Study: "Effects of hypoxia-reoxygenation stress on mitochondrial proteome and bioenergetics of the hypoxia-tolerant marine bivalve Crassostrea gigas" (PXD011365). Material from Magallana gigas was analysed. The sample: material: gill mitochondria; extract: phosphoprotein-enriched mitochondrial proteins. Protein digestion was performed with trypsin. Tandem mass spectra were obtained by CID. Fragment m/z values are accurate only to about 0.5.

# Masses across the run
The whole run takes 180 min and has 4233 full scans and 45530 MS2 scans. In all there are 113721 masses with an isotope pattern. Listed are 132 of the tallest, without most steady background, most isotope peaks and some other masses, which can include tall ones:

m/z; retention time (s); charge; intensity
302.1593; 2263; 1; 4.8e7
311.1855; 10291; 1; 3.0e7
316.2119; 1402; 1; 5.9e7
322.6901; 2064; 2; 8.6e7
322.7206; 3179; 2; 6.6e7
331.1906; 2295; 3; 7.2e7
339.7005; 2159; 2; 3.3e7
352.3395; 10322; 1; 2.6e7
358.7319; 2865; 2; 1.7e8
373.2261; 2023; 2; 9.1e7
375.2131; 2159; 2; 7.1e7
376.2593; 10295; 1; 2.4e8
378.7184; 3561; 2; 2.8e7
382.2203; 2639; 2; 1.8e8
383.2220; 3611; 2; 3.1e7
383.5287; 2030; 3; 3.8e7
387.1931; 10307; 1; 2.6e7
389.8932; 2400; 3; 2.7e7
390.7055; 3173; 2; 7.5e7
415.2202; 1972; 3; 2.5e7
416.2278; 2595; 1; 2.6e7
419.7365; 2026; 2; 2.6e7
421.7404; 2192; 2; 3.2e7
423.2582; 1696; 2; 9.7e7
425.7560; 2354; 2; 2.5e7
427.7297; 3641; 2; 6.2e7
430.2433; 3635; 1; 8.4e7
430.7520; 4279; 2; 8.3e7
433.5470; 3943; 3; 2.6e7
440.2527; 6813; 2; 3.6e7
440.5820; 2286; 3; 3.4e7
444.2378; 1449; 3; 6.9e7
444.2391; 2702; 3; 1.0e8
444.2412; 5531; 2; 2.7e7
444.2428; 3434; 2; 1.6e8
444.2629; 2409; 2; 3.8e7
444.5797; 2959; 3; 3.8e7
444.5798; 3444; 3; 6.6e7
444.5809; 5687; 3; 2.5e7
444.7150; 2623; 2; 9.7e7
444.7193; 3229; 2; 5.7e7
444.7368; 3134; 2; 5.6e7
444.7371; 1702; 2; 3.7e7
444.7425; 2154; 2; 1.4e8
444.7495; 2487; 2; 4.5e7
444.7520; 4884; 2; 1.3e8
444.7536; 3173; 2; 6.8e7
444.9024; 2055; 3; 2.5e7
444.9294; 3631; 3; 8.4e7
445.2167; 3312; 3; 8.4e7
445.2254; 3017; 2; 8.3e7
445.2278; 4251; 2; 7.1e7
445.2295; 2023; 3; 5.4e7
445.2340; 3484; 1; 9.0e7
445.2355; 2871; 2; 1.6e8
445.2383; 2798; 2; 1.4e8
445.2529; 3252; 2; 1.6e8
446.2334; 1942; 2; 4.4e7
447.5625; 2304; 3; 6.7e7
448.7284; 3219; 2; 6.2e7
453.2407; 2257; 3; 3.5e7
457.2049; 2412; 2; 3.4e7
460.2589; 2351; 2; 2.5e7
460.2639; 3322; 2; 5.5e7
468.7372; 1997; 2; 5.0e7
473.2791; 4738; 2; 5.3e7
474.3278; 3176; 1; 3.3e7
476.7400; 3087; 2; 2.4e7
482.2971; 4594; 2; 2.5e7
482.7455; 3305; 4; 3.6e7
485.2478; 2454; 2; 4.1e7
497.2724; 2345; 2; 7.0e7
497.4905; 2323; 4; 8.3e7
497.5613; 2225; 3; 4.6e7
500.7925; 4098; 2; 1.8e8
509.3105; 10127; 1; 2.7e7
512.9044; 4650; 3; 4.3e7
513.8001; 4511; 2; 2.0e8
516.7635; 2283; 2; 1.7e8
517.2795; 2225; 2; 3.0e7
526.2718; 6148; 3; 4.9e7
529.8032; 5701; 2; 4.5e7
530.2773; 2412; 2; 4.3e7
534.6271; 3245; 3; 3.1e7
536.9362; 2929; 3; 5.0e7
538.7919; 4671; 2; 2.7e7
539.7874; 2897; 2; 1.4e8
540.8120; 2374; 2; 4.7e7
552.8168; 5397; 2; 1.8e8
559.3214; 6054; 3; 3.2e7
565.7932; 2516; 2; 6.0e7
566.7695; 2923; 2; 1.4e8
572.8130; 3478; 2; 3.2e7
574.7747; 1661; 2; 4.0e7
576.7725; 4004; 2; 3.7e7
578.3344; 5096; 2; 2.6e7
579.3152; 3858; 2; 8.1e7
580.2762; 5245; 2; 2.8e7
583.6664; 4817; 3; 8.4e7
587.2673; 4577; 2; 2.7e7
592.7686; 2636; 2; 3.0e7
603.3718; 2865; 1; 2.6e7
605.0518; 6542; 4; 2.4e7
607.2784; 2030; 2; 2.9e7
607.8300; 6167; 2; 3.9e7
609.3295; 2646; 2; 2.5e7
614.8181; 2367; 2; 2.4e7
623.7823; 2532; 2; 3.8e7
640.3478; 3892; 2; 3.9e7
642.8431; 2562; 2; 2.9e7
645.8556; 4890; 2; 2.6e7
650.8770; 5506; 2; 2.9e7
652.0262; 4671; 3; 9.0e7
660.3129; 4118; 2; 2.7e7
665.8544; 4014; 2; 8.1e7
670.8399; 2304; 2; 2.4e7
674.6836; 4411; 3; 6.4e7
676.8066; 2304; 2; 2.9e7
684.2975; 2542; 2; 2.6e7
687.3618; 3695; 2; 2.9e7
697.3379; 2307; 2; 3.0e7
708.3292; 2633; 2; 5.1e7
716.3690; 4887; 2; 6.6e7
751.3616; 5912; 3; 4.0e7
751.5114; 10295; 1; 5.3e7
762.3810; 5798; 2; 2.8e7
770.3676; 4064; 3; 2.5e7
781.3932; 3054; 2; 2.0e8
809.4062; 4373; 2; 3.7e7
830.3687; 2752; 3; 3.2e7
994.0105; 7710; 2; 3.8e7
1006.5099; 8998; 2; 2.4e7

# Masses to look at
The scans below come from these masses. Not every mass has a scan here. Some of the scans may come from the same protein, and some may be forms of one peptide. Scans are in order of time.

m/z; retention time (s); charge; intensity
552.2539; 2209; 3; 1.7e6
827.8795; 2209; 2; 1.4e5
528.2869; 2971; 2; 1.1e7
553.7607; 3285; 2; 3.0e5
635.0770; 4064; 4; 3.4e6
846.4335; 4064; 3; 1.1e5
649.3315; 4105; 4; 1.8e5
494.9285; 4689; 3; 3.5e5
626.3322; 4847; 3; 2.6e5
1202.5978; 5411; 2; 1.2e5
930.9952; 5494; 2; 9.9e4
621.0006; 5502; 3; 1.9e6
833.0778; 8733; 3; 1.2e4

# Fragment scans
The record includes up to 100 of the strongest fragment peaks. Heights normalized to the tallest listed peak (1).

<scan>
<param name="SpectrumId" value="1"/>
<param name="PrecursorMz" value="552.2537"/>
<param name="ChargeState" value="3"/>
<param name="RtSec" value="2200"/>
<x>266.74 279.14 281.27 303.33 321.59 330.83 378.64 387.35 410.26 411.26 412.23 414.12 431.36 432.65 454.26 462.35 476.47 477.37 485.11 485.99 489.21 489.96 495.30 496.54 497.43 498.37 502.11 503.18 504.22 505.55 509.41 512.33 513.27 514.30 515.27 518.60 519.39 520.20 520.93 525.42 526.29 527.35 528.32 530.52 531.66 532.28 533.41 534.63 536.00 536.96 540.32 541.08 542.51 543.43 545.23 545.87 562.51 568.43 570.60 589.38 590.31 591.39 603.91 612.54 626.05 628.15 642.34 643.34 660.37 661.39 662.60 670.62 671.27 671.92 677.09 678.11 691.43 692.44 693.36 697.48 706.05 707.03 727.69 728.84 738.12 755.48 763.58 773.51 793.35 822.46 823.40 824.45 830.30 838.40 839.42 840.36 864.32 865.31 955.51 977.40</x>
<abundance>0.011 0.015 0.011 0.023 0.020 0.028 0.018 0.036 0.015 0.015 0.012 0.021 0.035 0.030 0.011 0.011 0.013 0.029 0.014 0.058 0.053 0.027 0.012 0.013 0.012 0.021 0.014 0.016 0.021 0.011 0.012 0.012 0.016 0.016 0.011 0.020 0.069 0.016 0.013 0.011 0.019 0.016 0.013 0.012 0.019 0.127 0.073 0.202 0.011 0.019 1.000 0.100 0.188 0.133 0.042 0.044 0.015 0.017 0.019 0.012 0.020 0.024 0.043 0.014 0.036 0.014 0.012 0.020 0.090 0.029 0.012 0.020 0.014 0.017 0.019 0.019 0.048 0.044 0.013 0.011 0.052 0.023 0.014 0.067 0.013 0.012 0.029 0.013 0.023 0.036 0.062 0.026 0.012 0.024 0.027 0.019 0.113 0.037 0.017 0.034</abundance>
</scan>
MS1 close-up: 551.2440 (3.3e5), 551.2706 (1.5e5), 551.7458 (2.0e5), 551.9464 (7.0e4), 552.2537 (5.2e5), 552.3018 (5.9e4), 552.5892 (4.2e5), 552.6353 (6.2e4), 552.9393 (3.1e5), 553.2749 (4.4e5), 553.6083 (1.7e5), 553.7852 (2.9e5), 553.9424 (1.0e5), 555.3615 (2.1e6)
Ranked matches:
1. EDC(cam)DKYALQTQQR (99%)
Marked peaks: {"303.33": "y2", "431.36": "y3", "532.28": "y4", "660.37": "y5", "626.05": "y10^2+", "706.05": "y11^2+", "763.58": "y12^2+", "498.37": "b8^2+", "643.34": "y5-NH3", "793.35": "b6-H2O", "864.32": "b7-H2O", "661.39": "y5 13C", "865.31": "b7-H2O 13C"}

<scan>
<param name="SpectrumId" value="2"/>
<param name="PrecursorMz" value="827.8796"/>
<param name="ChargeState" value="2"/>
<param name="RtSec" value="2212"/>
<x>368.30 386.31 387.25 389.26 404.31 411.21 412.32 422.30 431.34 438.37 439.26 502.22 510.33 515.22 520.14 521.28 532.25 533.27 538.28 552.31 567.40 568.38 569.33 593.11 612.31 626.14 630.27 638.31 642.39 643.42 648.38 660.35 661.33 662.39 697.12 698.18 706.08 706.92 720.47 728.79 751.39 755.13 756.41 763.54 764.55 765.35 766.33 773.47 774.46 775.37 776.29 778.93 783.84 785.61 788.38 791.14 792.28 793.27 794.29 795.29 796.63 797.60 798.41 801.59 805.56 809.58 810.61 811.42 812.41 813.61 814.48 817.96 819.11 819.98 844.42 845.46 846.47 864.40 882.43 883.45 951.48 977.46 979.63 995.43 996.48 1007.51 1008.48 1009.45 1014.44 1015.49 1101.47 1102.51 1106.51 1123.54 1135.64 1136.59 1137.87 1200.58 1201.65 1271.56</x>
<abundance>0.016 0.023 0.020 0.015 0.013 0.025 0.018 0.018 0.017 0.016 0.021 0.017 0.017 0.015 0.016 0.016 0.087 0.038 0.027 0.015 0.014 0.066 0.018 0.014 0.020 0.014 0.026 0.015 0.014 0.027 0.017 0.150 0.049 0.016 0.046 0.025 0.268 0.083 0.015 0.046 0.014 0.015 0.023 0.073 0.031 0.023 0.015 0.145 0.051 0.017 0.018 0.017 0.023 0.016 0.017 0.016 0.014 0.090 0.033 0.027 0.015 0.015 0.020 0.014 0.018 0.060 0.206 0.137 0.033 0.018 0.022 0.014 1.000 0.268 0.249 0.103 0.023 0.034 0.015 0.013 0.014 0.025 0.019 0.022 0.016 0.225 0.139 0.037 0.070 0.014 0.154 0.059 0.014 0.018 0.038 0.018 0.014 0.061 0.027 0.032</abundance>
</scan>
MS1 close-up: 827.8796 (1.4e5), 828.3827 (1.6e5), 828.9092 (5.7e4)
Same neutral mass as scan 1, in a different charge state and at about the same time. Shared peaks include scan 1's y4, y5, y11^2+ and y12^2+.
Ranked matches:
1. EDC(cam)DKYALQTQQR (99%)
Marked peaks: {"532.25": "y4", "660.35": "y5", "773.47": "y6", "844.42": "y7", "1007.51": "y8", "1135.64": "y9", "568.38": "y9^2+", "706.08": "y11^2+", "763.54": "y12^2+", "995.43": "b8", "756.41": "y6-NH3", "630.27": "b5-H2O", "793.27": "b6-H2O", "864.40": "b7-H2O", "977.46": "b8-H2O", "819.11": "parent-H2O^2+", "533.27": "y4 13C", "661.33": "y5 13C", "774.46": "y6 13C", "845.46": "y7 13C", "996.48": "b8 13C", "1008.48": "y8 13C", "1136.59": "y9 13C"}

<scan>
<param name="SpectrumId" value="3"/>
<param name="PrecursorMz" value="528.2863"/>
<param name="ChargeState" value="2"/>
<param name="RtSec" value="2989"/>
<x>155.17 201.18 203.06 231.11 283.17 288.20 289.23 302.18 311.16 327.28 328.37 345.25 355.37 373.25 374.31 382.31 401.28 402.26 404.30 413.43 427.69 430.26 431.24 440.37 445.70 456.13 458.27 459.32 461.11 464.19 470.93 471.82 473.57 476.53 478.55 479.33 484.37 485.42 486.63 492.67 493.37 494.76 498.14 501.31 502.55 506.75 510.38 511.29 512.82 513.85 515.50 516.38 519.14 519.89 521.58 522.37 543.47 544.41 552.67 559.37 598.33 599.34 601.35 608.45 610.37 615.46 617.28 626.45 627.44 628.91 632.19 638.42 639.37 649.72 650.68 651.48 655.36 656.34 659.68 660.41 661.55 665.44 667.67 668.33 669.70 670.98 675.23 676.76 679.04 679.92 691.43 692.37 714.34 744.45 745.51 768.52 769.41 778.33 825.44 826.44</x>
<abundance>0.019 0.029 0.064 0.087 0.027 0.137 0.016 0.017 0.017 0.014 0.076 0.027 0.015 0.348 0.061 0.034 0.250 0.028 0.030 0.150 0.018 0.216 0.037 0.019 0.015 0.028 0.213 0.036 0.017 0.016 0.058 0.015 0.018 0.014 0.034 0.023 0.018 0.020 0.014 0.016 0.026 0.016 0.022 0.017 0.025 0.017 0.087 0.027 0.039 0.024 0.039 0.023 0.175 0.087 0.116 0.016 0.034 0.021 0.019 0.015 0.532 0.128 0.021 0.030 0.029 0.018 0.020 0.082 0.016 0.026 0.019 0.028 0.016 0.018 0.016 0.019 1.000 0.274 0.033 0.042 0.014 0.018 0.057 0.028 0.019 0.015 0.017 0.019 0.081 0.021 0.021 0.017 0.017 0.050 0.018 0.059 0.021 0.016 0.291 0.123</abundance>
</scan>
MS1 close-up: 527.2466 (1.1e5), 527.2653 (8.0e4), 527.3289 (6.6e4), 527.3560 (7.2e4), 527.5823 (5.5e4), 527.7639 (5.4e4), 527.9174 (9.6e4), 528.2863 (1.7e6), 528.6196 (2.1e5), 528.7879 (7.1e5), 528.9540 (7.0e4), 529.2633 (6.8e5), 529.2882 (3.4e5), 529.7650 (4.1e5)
Ranked matches:
1. VMGIGPAPASR (99%)
Marked peaks: {"430.26": "y4", "598.33": "y6", "655.36": "y7", "768.52": "y8", "825.44": "y9", "413.43": "y9^2+", "231.11": "b2", "288.20": "b3", "401.28": "b4", "458.27": "b5", "626.45": "b7", "638.42": "y7-NH3", "203.06": "a2", "373.25": "a4", "519.14": "parent-H2O^2+", "402.26": "b4 13C", "431.24": "y4 13C", "459.32": "b5 13C", "599.34": "y6 13C", "627.44": "b7 13C", "656.34": "y7 13C", "769.41": "y8 13C", "826.44": "y9 13C"}

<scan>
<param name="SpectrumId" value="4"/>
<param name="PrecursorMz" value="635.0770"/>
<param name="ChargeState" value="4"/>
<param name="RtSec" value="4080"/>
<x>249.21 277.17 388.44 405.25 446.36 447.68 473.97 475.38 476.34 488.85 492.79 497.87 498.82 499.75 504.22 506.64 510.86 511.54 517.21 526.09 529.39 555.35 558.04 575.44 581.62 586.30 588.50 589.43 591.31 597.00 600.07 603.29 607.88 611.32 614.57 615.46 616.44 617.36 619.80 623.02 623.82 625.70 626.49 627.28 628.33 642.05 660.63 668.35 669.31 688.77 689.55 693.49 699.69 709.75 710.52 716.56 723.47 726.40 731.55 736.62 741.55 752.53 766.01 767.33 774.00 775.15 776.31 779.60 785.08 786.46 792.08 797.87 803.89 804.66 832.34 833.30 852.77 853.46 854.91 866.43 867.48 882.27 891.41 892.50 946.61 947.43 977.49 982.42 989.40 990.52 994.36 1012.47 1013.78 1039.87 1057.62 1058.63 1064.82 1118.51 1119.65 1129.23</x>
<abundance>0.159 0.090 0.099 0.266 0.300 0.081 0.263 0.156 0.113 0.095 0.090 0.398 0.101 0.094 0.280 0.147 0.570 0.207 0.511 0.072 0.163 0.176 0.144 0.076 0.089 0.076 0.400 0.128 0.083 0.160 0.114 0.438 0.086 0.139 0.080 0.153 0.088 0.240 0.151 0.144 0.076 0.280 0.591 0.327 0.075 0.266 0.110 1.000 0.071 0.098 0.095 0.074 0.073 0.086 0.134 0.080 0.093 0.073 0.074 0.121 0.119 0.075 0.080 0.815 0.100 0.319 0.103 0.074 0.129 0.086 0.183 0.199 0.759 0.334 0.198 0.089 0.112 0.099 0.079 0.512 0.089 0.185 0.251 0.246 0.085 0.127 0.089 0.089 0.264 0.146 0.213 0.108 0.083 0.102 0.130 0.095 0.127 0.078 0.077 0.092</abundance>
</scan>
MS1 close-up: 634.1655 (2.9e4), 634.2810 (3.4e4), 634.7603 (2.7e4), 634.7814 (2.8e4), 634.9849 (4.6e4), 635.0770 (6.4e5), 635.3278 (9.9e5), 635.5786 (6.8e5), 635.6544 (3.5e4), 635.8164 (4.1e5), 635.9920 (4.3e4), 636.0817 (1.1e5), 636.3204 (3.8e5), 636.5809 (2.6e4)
Ranked matches:
1. KGPESFEVDEHPKPQTTLEGLAK (99%)
Marked peaks: {"517.21": "y5", "731.55": "y7", "1057.62": "y10", "642.05": "y12^2+", "710.52": "y13^2+", "588.50": "y16^3+", "946.61": "y17^2+", "752.53": "y20^3+", "803.89": "y22^3+", "989.40": "b9", "1118.51": "b10", "853.46": "b15^2+", "603.29": "b16^3+", "775.15": "y14^2+ or b7", "832.34": "y8 or y15^2+", "990.52": "b9 13C", "1058.63": "y10 13C"}

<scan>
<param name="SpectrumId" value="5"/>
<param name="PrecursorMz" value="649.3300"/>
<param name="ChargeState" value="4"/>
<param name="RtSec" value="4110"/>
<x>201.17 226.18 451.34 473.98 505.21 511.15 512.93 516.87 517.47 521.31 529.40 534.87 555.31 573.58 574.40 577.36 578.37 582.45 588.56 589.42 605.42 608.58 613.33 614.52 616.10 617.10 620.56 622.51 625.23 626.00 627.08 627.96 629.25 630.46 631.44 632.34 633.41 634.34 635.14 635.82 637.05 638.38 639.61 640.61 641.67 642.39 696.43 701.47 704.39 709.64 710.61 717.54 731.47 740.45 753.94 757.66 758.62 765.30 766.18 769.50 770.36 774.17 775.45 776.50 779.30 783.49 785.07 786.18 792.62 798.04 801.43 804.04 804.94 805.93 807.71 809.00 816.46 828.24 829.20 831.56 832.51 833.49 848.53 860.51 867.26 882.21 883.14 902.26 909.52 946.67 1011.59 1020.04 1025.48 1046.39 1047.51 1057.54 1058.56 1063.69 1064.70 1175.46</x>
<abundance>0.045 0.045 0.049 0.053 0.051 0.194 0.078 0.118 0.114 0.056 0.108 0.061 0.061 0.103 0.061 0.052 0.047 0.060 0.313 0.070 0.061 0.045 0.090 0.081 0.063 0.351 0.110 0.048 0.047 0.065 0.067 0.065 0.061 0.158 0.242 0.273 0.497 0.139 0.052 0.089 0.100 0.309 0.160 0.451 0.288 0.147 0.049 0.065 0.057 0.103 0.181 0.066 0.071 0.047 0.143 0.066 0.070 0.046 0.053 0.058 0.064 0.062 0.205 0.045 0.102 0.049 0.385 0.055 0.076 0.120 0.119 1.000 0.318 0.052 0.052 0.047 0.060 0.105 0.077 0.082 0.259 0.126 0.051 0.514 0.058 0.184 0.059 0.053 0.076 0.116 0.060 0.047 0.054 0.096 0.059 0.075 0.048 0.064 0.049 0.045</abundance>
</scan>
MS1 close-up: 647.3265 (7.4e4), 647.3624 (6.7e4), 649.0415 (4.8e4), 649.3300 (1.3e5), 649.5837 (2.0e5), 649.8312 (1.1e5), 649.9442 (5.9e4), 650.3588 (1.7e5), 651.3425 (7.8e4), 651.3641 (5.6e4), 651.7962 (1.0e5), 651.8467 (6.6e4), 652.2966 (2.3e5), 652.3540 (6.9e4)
Against scan 4, this peptide measures about 57.01 Da heavier. Recurring here: scan 4's y5, y7, y10, y13^2+, y17^2+ and y22^3+. Shifted by that mass: scan 4's b9 to 1046.39, b10 to 1175.46.
Ranked matches:
1. (cam)-KGPESFEVDEHPKPQTTLEGLAK (65%)
Marked peaks: {"517.47": "y5", "630.46": "y6", "731.47": "y7", "1057.54": "y10", "529.40": "y10^2+", "710.61": "y13^2+", "946.67": "y17^2+", "631.44": "y17^3+", "1020.04": "y18^2+", "1063.69": "y19^2+", "709.64": "y19^3+", "785.07": "y21^3+", "804.04": "y22^3+", "1046.39": "b9", "1175.46": "b10", "769.50": "b13^2+", "613.33": "y6-NH3", "451.34": "b4-H2O", "882.21": "y16^2+ or b15^2+", "1047.51": "b9 13C", "1058.56": "y10 13C"}

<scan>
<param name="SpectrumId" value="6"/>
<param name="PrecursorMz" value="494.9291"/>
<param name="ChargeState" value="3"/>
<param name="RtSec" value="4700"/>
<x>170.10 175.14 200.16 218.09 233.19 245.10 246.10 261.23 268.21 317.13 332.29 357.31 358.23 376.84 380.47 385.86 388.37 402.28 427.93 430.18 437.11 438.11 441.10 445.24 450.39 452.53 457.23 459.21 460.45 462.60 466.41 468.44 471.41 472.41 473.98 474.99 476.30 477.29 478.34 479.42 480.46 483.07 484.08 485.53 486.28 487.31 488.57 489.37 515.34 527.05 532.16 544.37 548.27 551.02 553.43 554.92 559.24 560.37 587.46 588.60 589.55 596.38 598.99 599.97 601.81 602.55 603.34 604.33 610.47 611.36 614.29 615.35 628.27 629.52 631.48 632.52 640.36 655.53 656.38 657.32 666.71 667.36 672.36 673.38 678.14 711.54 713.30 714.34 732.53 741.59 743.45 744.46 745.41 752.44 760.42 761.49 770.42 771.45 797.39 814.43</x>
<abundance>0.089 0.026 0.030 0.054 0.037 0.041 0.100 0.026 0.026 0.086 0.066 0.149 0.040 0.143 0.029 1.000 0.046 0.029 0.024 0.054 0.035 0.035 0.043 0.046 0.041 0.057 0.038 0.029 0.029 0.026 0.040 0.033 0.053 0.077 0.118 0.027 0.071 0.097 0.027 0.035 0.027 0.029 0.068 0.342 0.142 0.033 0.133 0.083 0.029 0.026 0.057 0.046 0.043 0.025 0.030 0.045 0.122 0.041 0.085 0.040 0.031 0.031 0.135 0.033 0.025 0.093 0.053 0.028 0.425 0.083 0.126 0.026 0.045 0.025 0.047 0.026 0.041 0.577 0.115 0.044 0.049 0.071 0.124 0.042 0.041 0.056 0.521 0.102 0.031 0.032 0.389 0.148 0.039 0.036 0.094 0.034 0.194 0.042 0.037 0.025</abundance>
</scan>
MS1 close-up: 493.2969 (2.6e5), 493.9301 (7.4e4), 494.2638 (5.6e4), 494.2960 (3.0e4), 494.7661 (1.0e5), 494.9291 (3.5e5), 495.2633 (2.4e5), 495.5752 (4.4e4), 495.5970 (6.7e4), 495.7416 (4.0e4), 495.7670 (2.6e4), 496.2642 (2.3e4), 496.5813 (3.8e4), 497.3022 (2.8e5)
Ranked matches:
1. C(cam)GVPEAVPALTVNR (99%)
Marked peaks: {"175.14": "y1", "770.42": "y7", "385.86": "y7^2+", "218.09": "b2", "317.13": "b3", "614.29": "b6", "713.30": "b7", "357.31": "b7^2+", "376.84": "y7-H2O^2+", "615.35": "b6 13C", "714.34": "b7 13C", "771.45": "y7 13C"}

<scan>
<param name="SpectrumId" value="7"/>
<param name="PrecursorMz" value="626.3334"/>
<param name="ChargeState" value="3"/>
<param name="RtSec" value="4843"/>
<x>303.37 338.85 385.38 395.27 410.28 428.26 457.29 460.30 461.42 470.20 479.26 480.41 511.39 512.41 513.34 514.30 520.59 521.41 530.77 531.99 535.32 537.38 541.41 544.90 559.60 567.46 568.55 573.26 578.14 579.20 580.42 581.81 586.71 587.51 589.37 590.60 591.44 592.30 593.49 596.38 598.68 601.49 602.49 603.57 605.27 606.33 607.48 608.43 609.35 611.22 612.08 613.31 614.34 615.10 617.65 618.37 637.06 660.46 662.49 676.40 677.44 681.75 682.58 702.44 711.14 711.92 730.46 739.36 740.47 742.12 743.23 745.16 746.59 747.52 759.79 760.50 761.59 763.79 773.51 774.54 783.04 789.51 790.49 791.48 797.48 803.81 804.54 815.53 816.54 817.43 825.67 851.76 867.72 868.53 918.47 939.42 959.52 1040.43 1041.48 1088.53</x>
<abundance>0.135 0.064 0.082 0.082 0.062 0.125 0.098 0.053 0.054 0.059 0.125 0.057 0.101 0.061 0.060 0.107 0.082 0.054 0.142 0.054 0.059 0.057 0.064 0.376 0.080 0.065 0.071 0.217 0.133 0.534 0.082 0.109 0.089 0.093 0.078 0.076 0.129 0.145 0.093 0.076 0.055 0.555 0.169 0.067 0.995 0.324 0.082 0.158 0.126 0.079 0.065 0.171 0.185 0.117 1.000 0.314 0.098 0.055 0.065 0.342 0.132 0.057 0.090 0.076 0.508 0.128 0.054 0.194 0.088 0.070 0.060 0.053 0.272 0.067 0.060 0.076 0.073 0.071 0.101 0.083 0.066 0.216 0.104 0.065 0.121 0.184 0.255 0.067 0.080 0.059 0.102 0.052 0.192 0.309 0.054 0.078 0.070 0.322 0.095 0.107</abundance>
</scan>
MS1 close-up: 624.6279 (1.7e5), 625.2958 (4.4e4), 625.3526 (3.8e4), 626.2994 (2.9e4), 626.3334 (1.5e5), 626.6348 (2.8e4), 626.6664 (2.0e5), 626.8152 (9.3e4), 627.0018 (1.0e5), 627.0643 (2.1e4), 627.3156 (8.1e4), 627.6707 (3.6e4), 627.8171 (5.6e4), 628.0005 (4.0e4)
Ranked matches:
1. AAQDAGVFKAEIAPITM(ox)K (99%)
Marked peaks: {"395.27": "y3", "605.27": "y5", "303.37": "y5^2+", "676.40": "y6", "789.51": "y7", "918.47": "y8", "682.58": "y12^2+", "711.14": "y13^2+", "746.59": "y14^2+", "803.81": "y15^2+", "579.20": "y16^3+", "457.29": "b5", "514.30": "b6", "613.31": "b7", "760.50": "b8", "959.52": "b10", "1088.53": "b11", "544.90": "b11^2+", "601.49": "b12^2+", "637.06": "b13^2+", "606.33": "y5 13C", "677.44": "y6 13C", "790.49": "y7 13C"}

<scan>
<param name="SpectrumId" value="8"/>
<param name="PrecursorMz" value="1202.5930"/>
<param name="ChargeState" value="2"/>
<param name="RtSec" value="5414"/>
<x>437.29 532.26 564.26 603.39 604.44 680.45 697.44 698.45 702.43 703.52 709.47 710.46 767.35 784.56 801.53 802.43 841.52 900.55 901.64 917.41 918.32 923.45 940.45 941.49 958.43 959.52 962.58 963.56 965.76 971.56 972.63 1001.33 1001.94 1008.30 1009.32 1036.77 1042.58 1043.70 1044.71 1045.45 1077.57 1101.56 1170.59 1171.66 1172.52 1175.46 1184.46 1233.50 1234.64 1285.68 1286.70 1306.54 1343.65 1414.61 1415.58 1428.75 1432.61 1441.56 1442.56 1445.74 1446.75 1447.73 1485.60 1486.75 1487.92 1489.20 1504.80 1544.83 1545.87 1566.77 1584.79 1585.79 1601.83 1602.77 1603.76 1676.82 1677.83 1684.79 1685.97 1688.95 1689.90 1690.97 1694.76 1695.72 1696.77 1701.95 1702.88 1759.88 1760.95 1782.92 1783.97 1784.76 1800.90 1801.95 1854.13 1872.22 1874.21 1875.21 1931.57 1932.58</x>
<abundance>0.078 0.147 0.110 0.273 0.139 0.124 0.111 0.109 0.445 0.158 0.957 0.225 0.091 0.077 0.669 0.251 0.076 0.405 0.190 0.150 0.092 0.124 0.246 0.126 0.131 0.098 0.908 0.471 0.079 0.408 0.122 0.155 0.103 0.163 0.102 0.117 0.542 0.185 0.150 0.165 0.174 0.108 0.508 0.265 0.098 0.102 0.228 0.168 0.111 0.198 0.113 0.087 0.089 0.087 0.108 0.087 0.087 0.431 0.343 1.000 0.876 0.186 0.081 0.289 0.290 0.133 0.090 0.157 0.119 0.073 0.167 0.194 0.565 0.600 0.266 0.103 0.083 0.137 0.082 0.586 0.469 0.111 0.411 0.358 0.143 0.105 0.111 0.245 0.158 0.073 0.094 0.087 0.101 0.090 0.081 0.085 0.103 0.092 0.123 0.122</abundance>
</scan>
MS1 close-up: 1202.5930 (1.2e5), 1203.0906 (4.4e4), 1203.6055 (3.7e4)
Ranked matches:
1. GGTVSAGNASGVC(cam)DGAAAVVVASGAAVK isolated at M+1 (85%)
Marked peaks: {"532.26": "y6", "603.39": "y7", "702.43": "y8", "801.53": "y9", "900.55": "y10", "971.56": "y11", "1042.58": "y12", "1170.59": "y14", "1285.68": "y15", "1445.74": "y16", "1544.83": "y17", "1601.83": "y18", "1688.95": "y19", "1759.88": "y20", "965.76": "y22^2+", "958.43": "b12", "1233.50": "b14", "1432.61": "b17", "1800.90": "b21", "1428.75": "y16-NH3", "841.52": "b11-H2O", "940.45": "b12-H2O", "1101.56": "b13-NH3", "1343.65": "b16-H2O", "1414.61": "b17-H2O", "1415.58": "b17-NH3", "1485.60": "b18-H2O", "1585.79": "b19-NH3", "1684.79": "b20-NH3", "1782.92": "b21-H2O", "1584.79": "y18-NH3 or b19-H2O", "604.44": "y7 13C", "703.52": "y8 13C", "901.64": "y10 13C", "959.52": "b12 13C", "972.63": "y11 13C", "1043.70": "y12 13C", "1171.66": "y14 13C", "1234.64": "b14 13C", "1286.70": "y15 13C", "1446.75": "y16 13C", "1545.87": "y17 13C", "1685.97": "b20-NH3 13C", "1689.90": "y19 13C", "1760.95": "y20 13C", "1801.95": "b21 13C"}

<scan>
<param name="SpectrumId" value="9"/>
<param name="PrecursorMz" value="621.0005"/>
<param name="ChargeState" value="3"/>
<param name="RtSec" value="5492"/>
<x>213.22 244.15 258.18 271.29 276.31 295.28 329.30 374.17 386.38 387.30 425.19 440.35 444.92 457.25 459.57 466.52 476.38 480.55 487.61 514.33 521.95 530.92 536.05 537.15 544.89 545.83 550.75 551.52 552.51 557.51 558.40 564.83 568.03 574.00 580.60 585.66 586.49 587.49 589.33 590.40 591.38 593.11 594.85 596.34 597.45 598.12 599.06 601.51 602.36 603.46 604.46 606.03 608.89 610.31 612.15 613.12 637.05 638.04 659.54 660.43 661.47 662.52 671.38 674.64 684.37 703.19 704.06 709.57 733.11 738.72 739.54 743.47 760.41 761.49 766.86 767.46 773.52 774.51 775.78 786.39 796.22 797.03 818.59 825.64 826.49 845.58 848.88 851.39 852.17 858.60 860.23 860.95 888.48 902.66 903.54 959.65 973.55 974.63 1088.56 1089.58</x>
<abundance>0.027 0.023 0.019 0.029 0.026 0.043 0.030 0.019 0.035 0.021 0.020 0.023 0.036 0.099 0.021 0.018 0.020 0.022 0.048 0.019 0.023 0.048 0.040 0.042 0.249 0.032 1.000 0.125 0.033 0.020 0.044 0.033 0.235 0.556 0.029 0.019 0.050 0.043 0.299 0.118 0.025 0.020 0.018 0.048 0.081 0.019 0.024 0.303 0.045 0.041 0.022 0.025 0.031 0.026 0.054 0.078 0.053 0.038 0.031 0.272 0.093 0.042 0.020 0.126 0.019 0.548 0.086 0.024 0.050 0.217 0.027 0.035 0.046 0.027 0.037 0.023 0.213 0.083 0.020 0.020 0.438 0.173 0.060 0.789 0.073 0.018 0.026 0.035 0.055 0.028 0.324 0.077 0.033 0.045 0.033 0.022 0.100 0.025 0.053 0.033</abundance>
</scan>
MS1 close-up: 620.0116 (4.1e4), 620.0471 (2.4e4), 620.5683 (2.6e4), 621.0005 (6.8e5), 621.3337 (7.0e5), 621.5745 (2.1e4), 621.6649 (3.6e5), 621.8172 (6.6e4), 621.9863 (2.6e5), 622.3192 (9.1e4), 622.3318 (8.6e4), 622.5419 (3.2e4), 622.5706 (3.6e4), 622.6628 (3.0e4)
Compared with scan 7, this peptide measures about 16.00 Da lighter. Shared peaks include scan 7's b5, b8, b11, b11^2+ and b12^2+. Shifted by that mass, divided by the ion's charge: that scan's y5 to 589.33, y6 to 660.43, y7 to 773.52, y12^2+ to 674.64, y13^2+ to 703.19.
Ranked matches:
1. AAQDAGVFKAEIAPITMK (99%)
Marked peaks: {"589.33": "y5", "660.43": "y6", "773.52": "y7", "973.55": "y9", "674.64": "y12^2+", "703.19": "y13^2+", "738.72": "y14^2+", "796.22": "y15^2+", "860.23": "y16^2+", "574.00": "y16^3+", "597.45": "y17^3+", "457.25": "b5", "760.41": "b8", "888.48": "b9", "1088.56": "b11", "544.89": "b11^2+", "601.51": "b12^2+", "590.40": "y5 13C", "661.47": "y6 13C", "761.49": "b8 13C", "774.51": "y7 13C", "974.63": "y9 13C", "1089.58": "b11 13C"}

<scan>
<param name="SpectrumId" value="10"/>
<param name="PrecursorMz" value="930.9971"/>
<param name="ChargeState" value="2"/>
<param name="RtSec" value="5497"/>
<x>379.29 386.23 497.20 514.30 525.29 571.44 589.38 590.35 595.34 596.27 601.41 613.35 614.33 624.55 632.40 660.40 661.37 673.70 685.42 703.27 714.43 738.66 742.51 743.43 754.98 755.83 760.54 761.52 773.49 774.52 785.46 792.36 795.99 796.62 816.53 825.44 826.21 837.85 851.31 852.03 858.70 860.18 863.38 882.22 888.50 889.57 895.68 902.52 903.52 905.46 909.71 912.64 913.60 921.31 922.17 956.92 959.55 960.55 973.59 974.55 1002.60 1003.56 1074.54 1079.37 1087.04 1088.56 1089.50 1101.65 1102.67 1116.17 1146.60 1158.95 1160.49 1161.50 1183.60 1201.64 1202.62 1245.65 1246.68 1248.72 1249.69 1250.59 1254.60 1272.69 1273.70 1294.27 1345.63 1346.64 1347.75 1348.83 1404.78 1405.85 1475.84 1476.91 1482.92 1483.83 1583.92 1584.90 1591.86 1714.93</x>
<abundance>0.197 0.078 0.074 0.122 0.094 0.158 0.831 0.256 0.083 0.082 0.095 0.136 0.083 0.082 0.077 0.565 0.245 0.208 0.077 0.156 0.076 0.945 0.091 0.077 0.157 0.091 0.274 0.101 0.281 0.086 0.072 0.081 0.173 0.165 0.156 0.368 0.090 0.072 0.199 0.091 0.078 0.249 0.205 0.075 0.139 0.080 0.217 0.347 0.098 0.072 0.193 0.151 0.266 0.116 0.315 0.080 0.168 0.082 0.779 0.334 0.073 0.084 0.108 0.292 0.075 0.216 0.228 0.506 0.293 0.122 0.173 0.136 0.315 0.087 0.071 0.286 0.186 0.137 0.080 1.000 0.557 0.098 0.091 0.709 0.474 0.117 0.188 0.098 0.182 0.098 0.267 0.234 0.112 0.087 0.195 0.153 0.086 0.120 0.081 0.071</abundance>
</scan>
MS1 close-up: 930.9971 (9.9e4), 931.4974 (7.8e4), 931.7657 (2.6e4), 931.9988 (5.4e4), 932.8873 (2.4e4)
The same neutral mass as scan 9, at another charge and at about the same time. Recurring here: scan 9's b11, y5, y6, y7, y9, y14^2+, y15^2+ and y16^2+.
Ranked matches:
1. AAQDAGVFKAEIAPITMK (99%)
Marked peaks: {"379.29": "y3", "589.38": "y5", "660.40": "y6", "773.49": "y7", "902.52": "y8", "973.59": "y9", "1101.65": "y10", "1248.72": "y11", "1347.75": "y12", "1404.78": "y13", "1475.84": "y14", "738.66": "y14^2+", "795.99": "y15^2+", "860.18": "y16^2+", "895.68": "y17^2+", "386.23": "b4", "514.30": "b6", "613.35": "b7", "760.54": "b8", "888.50": "b9", "959.55": "b10", "1088.56": "b11", "1201.64": "b12", "1272.69": "b13", "685.42": "b14^2+", "1482.92": "b15", "1583.92": "b16", "1714.93": "b17", "497.20": "b6-NH3", "595.34": "b7-H2O", "1183.60": "b12-H2O", "1254.60": "b13-H2O", "922.17": "parent-H2O^2+", "590.35": "y5 13C", "661.37": "y6 13C", "761.52": "b8 13C", "774.52": "y7 13C", "889.57": "b9 13C", "903.52": "y8 13C", "960.55": "b10 13C", "974.55": "y9 13C", "1102.67": "y10 13C", "1202.62": "b12 13C", "1249.69": "y11 13C", "1273.70": "b13 13C", "1348.83": "y12 13C", "1405.85": "y13 13C", "1476.91": "y14 13C", "1483.83": "b15 13C"}

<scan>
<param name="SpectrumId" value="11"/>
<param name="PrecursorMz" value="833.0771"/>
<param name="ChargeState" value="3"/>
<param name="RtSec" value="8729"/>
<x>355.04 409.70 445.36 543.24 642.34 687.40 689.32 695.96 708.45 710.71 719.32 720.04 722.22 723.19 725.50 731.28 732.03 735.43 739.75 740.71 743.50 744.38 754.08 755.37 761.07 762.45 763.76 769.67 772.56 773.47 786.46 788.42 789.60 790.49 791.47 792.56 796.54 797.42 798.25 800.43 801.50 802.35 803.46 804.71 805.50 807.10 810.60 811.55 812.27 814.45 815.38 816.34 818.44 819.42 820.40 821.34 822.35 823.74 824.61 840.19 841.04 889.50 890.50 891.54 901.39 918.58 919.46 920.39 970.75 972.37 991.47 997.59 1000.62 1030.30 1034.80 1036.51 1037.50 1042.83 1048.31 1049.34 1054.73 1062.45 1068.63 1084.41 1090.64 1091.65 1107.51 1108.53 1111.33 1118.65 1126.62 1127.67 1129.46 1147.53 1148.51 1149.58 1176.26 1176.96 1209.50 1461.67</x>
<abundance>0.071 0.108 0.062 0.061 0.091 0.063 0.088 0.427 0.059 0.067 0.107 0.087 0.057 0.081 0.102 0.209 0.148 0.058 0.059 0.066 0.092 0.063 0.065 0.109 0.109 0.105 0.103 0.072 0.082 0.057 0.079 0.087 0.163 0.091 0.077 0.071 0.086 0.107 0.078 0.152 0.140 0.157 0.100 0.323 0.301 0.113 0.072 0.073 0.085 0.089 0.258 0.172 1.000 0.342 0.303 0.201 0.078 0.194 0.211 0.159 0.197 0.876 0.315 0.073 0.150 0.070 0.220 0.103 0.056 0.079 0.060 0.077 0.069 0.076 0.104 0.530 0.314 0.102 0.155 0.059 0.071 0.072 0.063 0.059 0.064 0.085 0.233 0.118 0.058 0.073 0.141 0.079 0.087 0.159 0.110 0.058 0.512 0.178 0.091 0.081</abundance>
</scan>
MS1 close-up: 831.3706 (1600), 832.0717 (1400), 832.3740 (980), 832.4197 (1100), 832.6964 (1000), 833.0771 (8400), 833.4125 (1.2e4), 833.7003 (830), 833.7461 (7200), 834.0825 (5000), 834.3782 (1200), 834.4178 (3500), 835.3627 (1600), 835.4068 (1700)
Ranked matches:
1. SIEDM(ox)DIVEVNEAFAPQYLAVK (90%)
Marked peaks: {"818.44": "y7", "409.70": "y7^2+", "889.50": "y8", "1036.51": "y9", "1107.51": "y10", "725.50": "y13^2+", "919.46": "b8", "1048.31": "b9", "1147.53": "b10", "695.96": "b12^2+", "1461.67": "b13", "731.28": "b13^2+", "804.71": "b14^2+", "1034.80": "b18^2+", "1126.62": "b20^2+", "1176.26": "b21^2+", "800.43": "y7-H2O", "1090.64": "y10-NH3", "689.32": "b6-H2O", "802.35": "b7-H2O", "901.39": "b8-H2O", "1129.46": "b10-H2O", "803.46": "b7-H2O 13C", "819.42": "y7 13C", "890.50": "y8 13C", "920.39": "b8 13C", "1037.50": "y9 13C", "1049.34": "b9 13C", "1108.53": "y10 13C", "1148.51": "b10 13C"}

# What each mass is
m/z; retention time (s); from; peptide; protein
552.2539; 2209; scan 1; EDC(cam)DKYALQTQQR; 3-ketoacyl-CoA thiolase, mitochondrial (A0A8W8N8B2)
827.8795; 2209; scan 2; EDC(cam)DKYALQTQQR; 3-ketoacyl-CoA thiolase, mitochondrial (A0A8W8N8B2)
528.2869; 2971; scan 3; VMGIGPAPASR; 3-ketoacyl-CoA thiolase, mitochondrial (A0A8W8N8B2)
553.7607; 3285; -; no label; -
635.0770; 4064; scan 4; KGPESFEVDEHPKPQTTLEGLAK; 3-ketoacyl-CoA thiolase, mitochondrial (A0A8W8N8B2)
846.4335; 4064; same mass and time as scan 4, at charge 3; KGPESFEVDEHPKPQTTLEGLAK; 3-ketoacyl-CoA thiolase, mitochondrial (A0A8W8N8B2)
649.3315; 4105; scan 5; (cam)-KGPESFEVDEHPKPQTTLEGLAK (uncertain); 3-ketoacyl-CoA thiolase, mitochondrial (A0A8W8N8B2), if the peptide is right
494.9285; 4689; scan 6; C(cam)GVPEAVPALTVNR; 3-ketoacyl-CoA thiolase, mitochondrial (A0A8W8N8B2)
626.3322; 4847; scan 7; AAQDAGVFKAEIAPITM(ox)K; 3-ketoacyl-CoA thiolase, mitochondrial (A0A8W8N8B2)
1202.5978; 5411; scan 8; GGTVSAGNASGVC(cam)DGAAAVVVASGAAVK isolated at M+1; 3-ketoacyl-CoA thiolase, mitochondrial (A0A8W8N8B2)
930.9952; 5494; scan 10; AAQDAGVFKAEIAPITMK; 3-ketoacyl-CoA thiolase, mitochondrial (A0A8W8N8B2)
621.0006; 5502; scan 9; AAQDAGVFKAEIAPITMK; 3-ketoacyl-CoA thiolase, mitochondrial (A0A8W8N8B2)
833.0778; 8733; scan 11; SIEDM(ox)DIVEVNEAFAPQYLAVK; 3-ketoacyl-CoA thiolase, mitochondrial (A0A8W8N8B2)

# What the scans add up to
- Scans 1, 2, 3, 4, 6, 7, 8, 9, 10 and 11: 7 peptides of 3-ketoacyl-CoA thiolase, mitochondrial (A0A8W8N8B2, Magallana gigas). These scans cover residues 81-94, 181-193, 196-213, 216-238, 246-273, 295-305 and 314-335 of its 400 residues. Scan 5 may belong here too.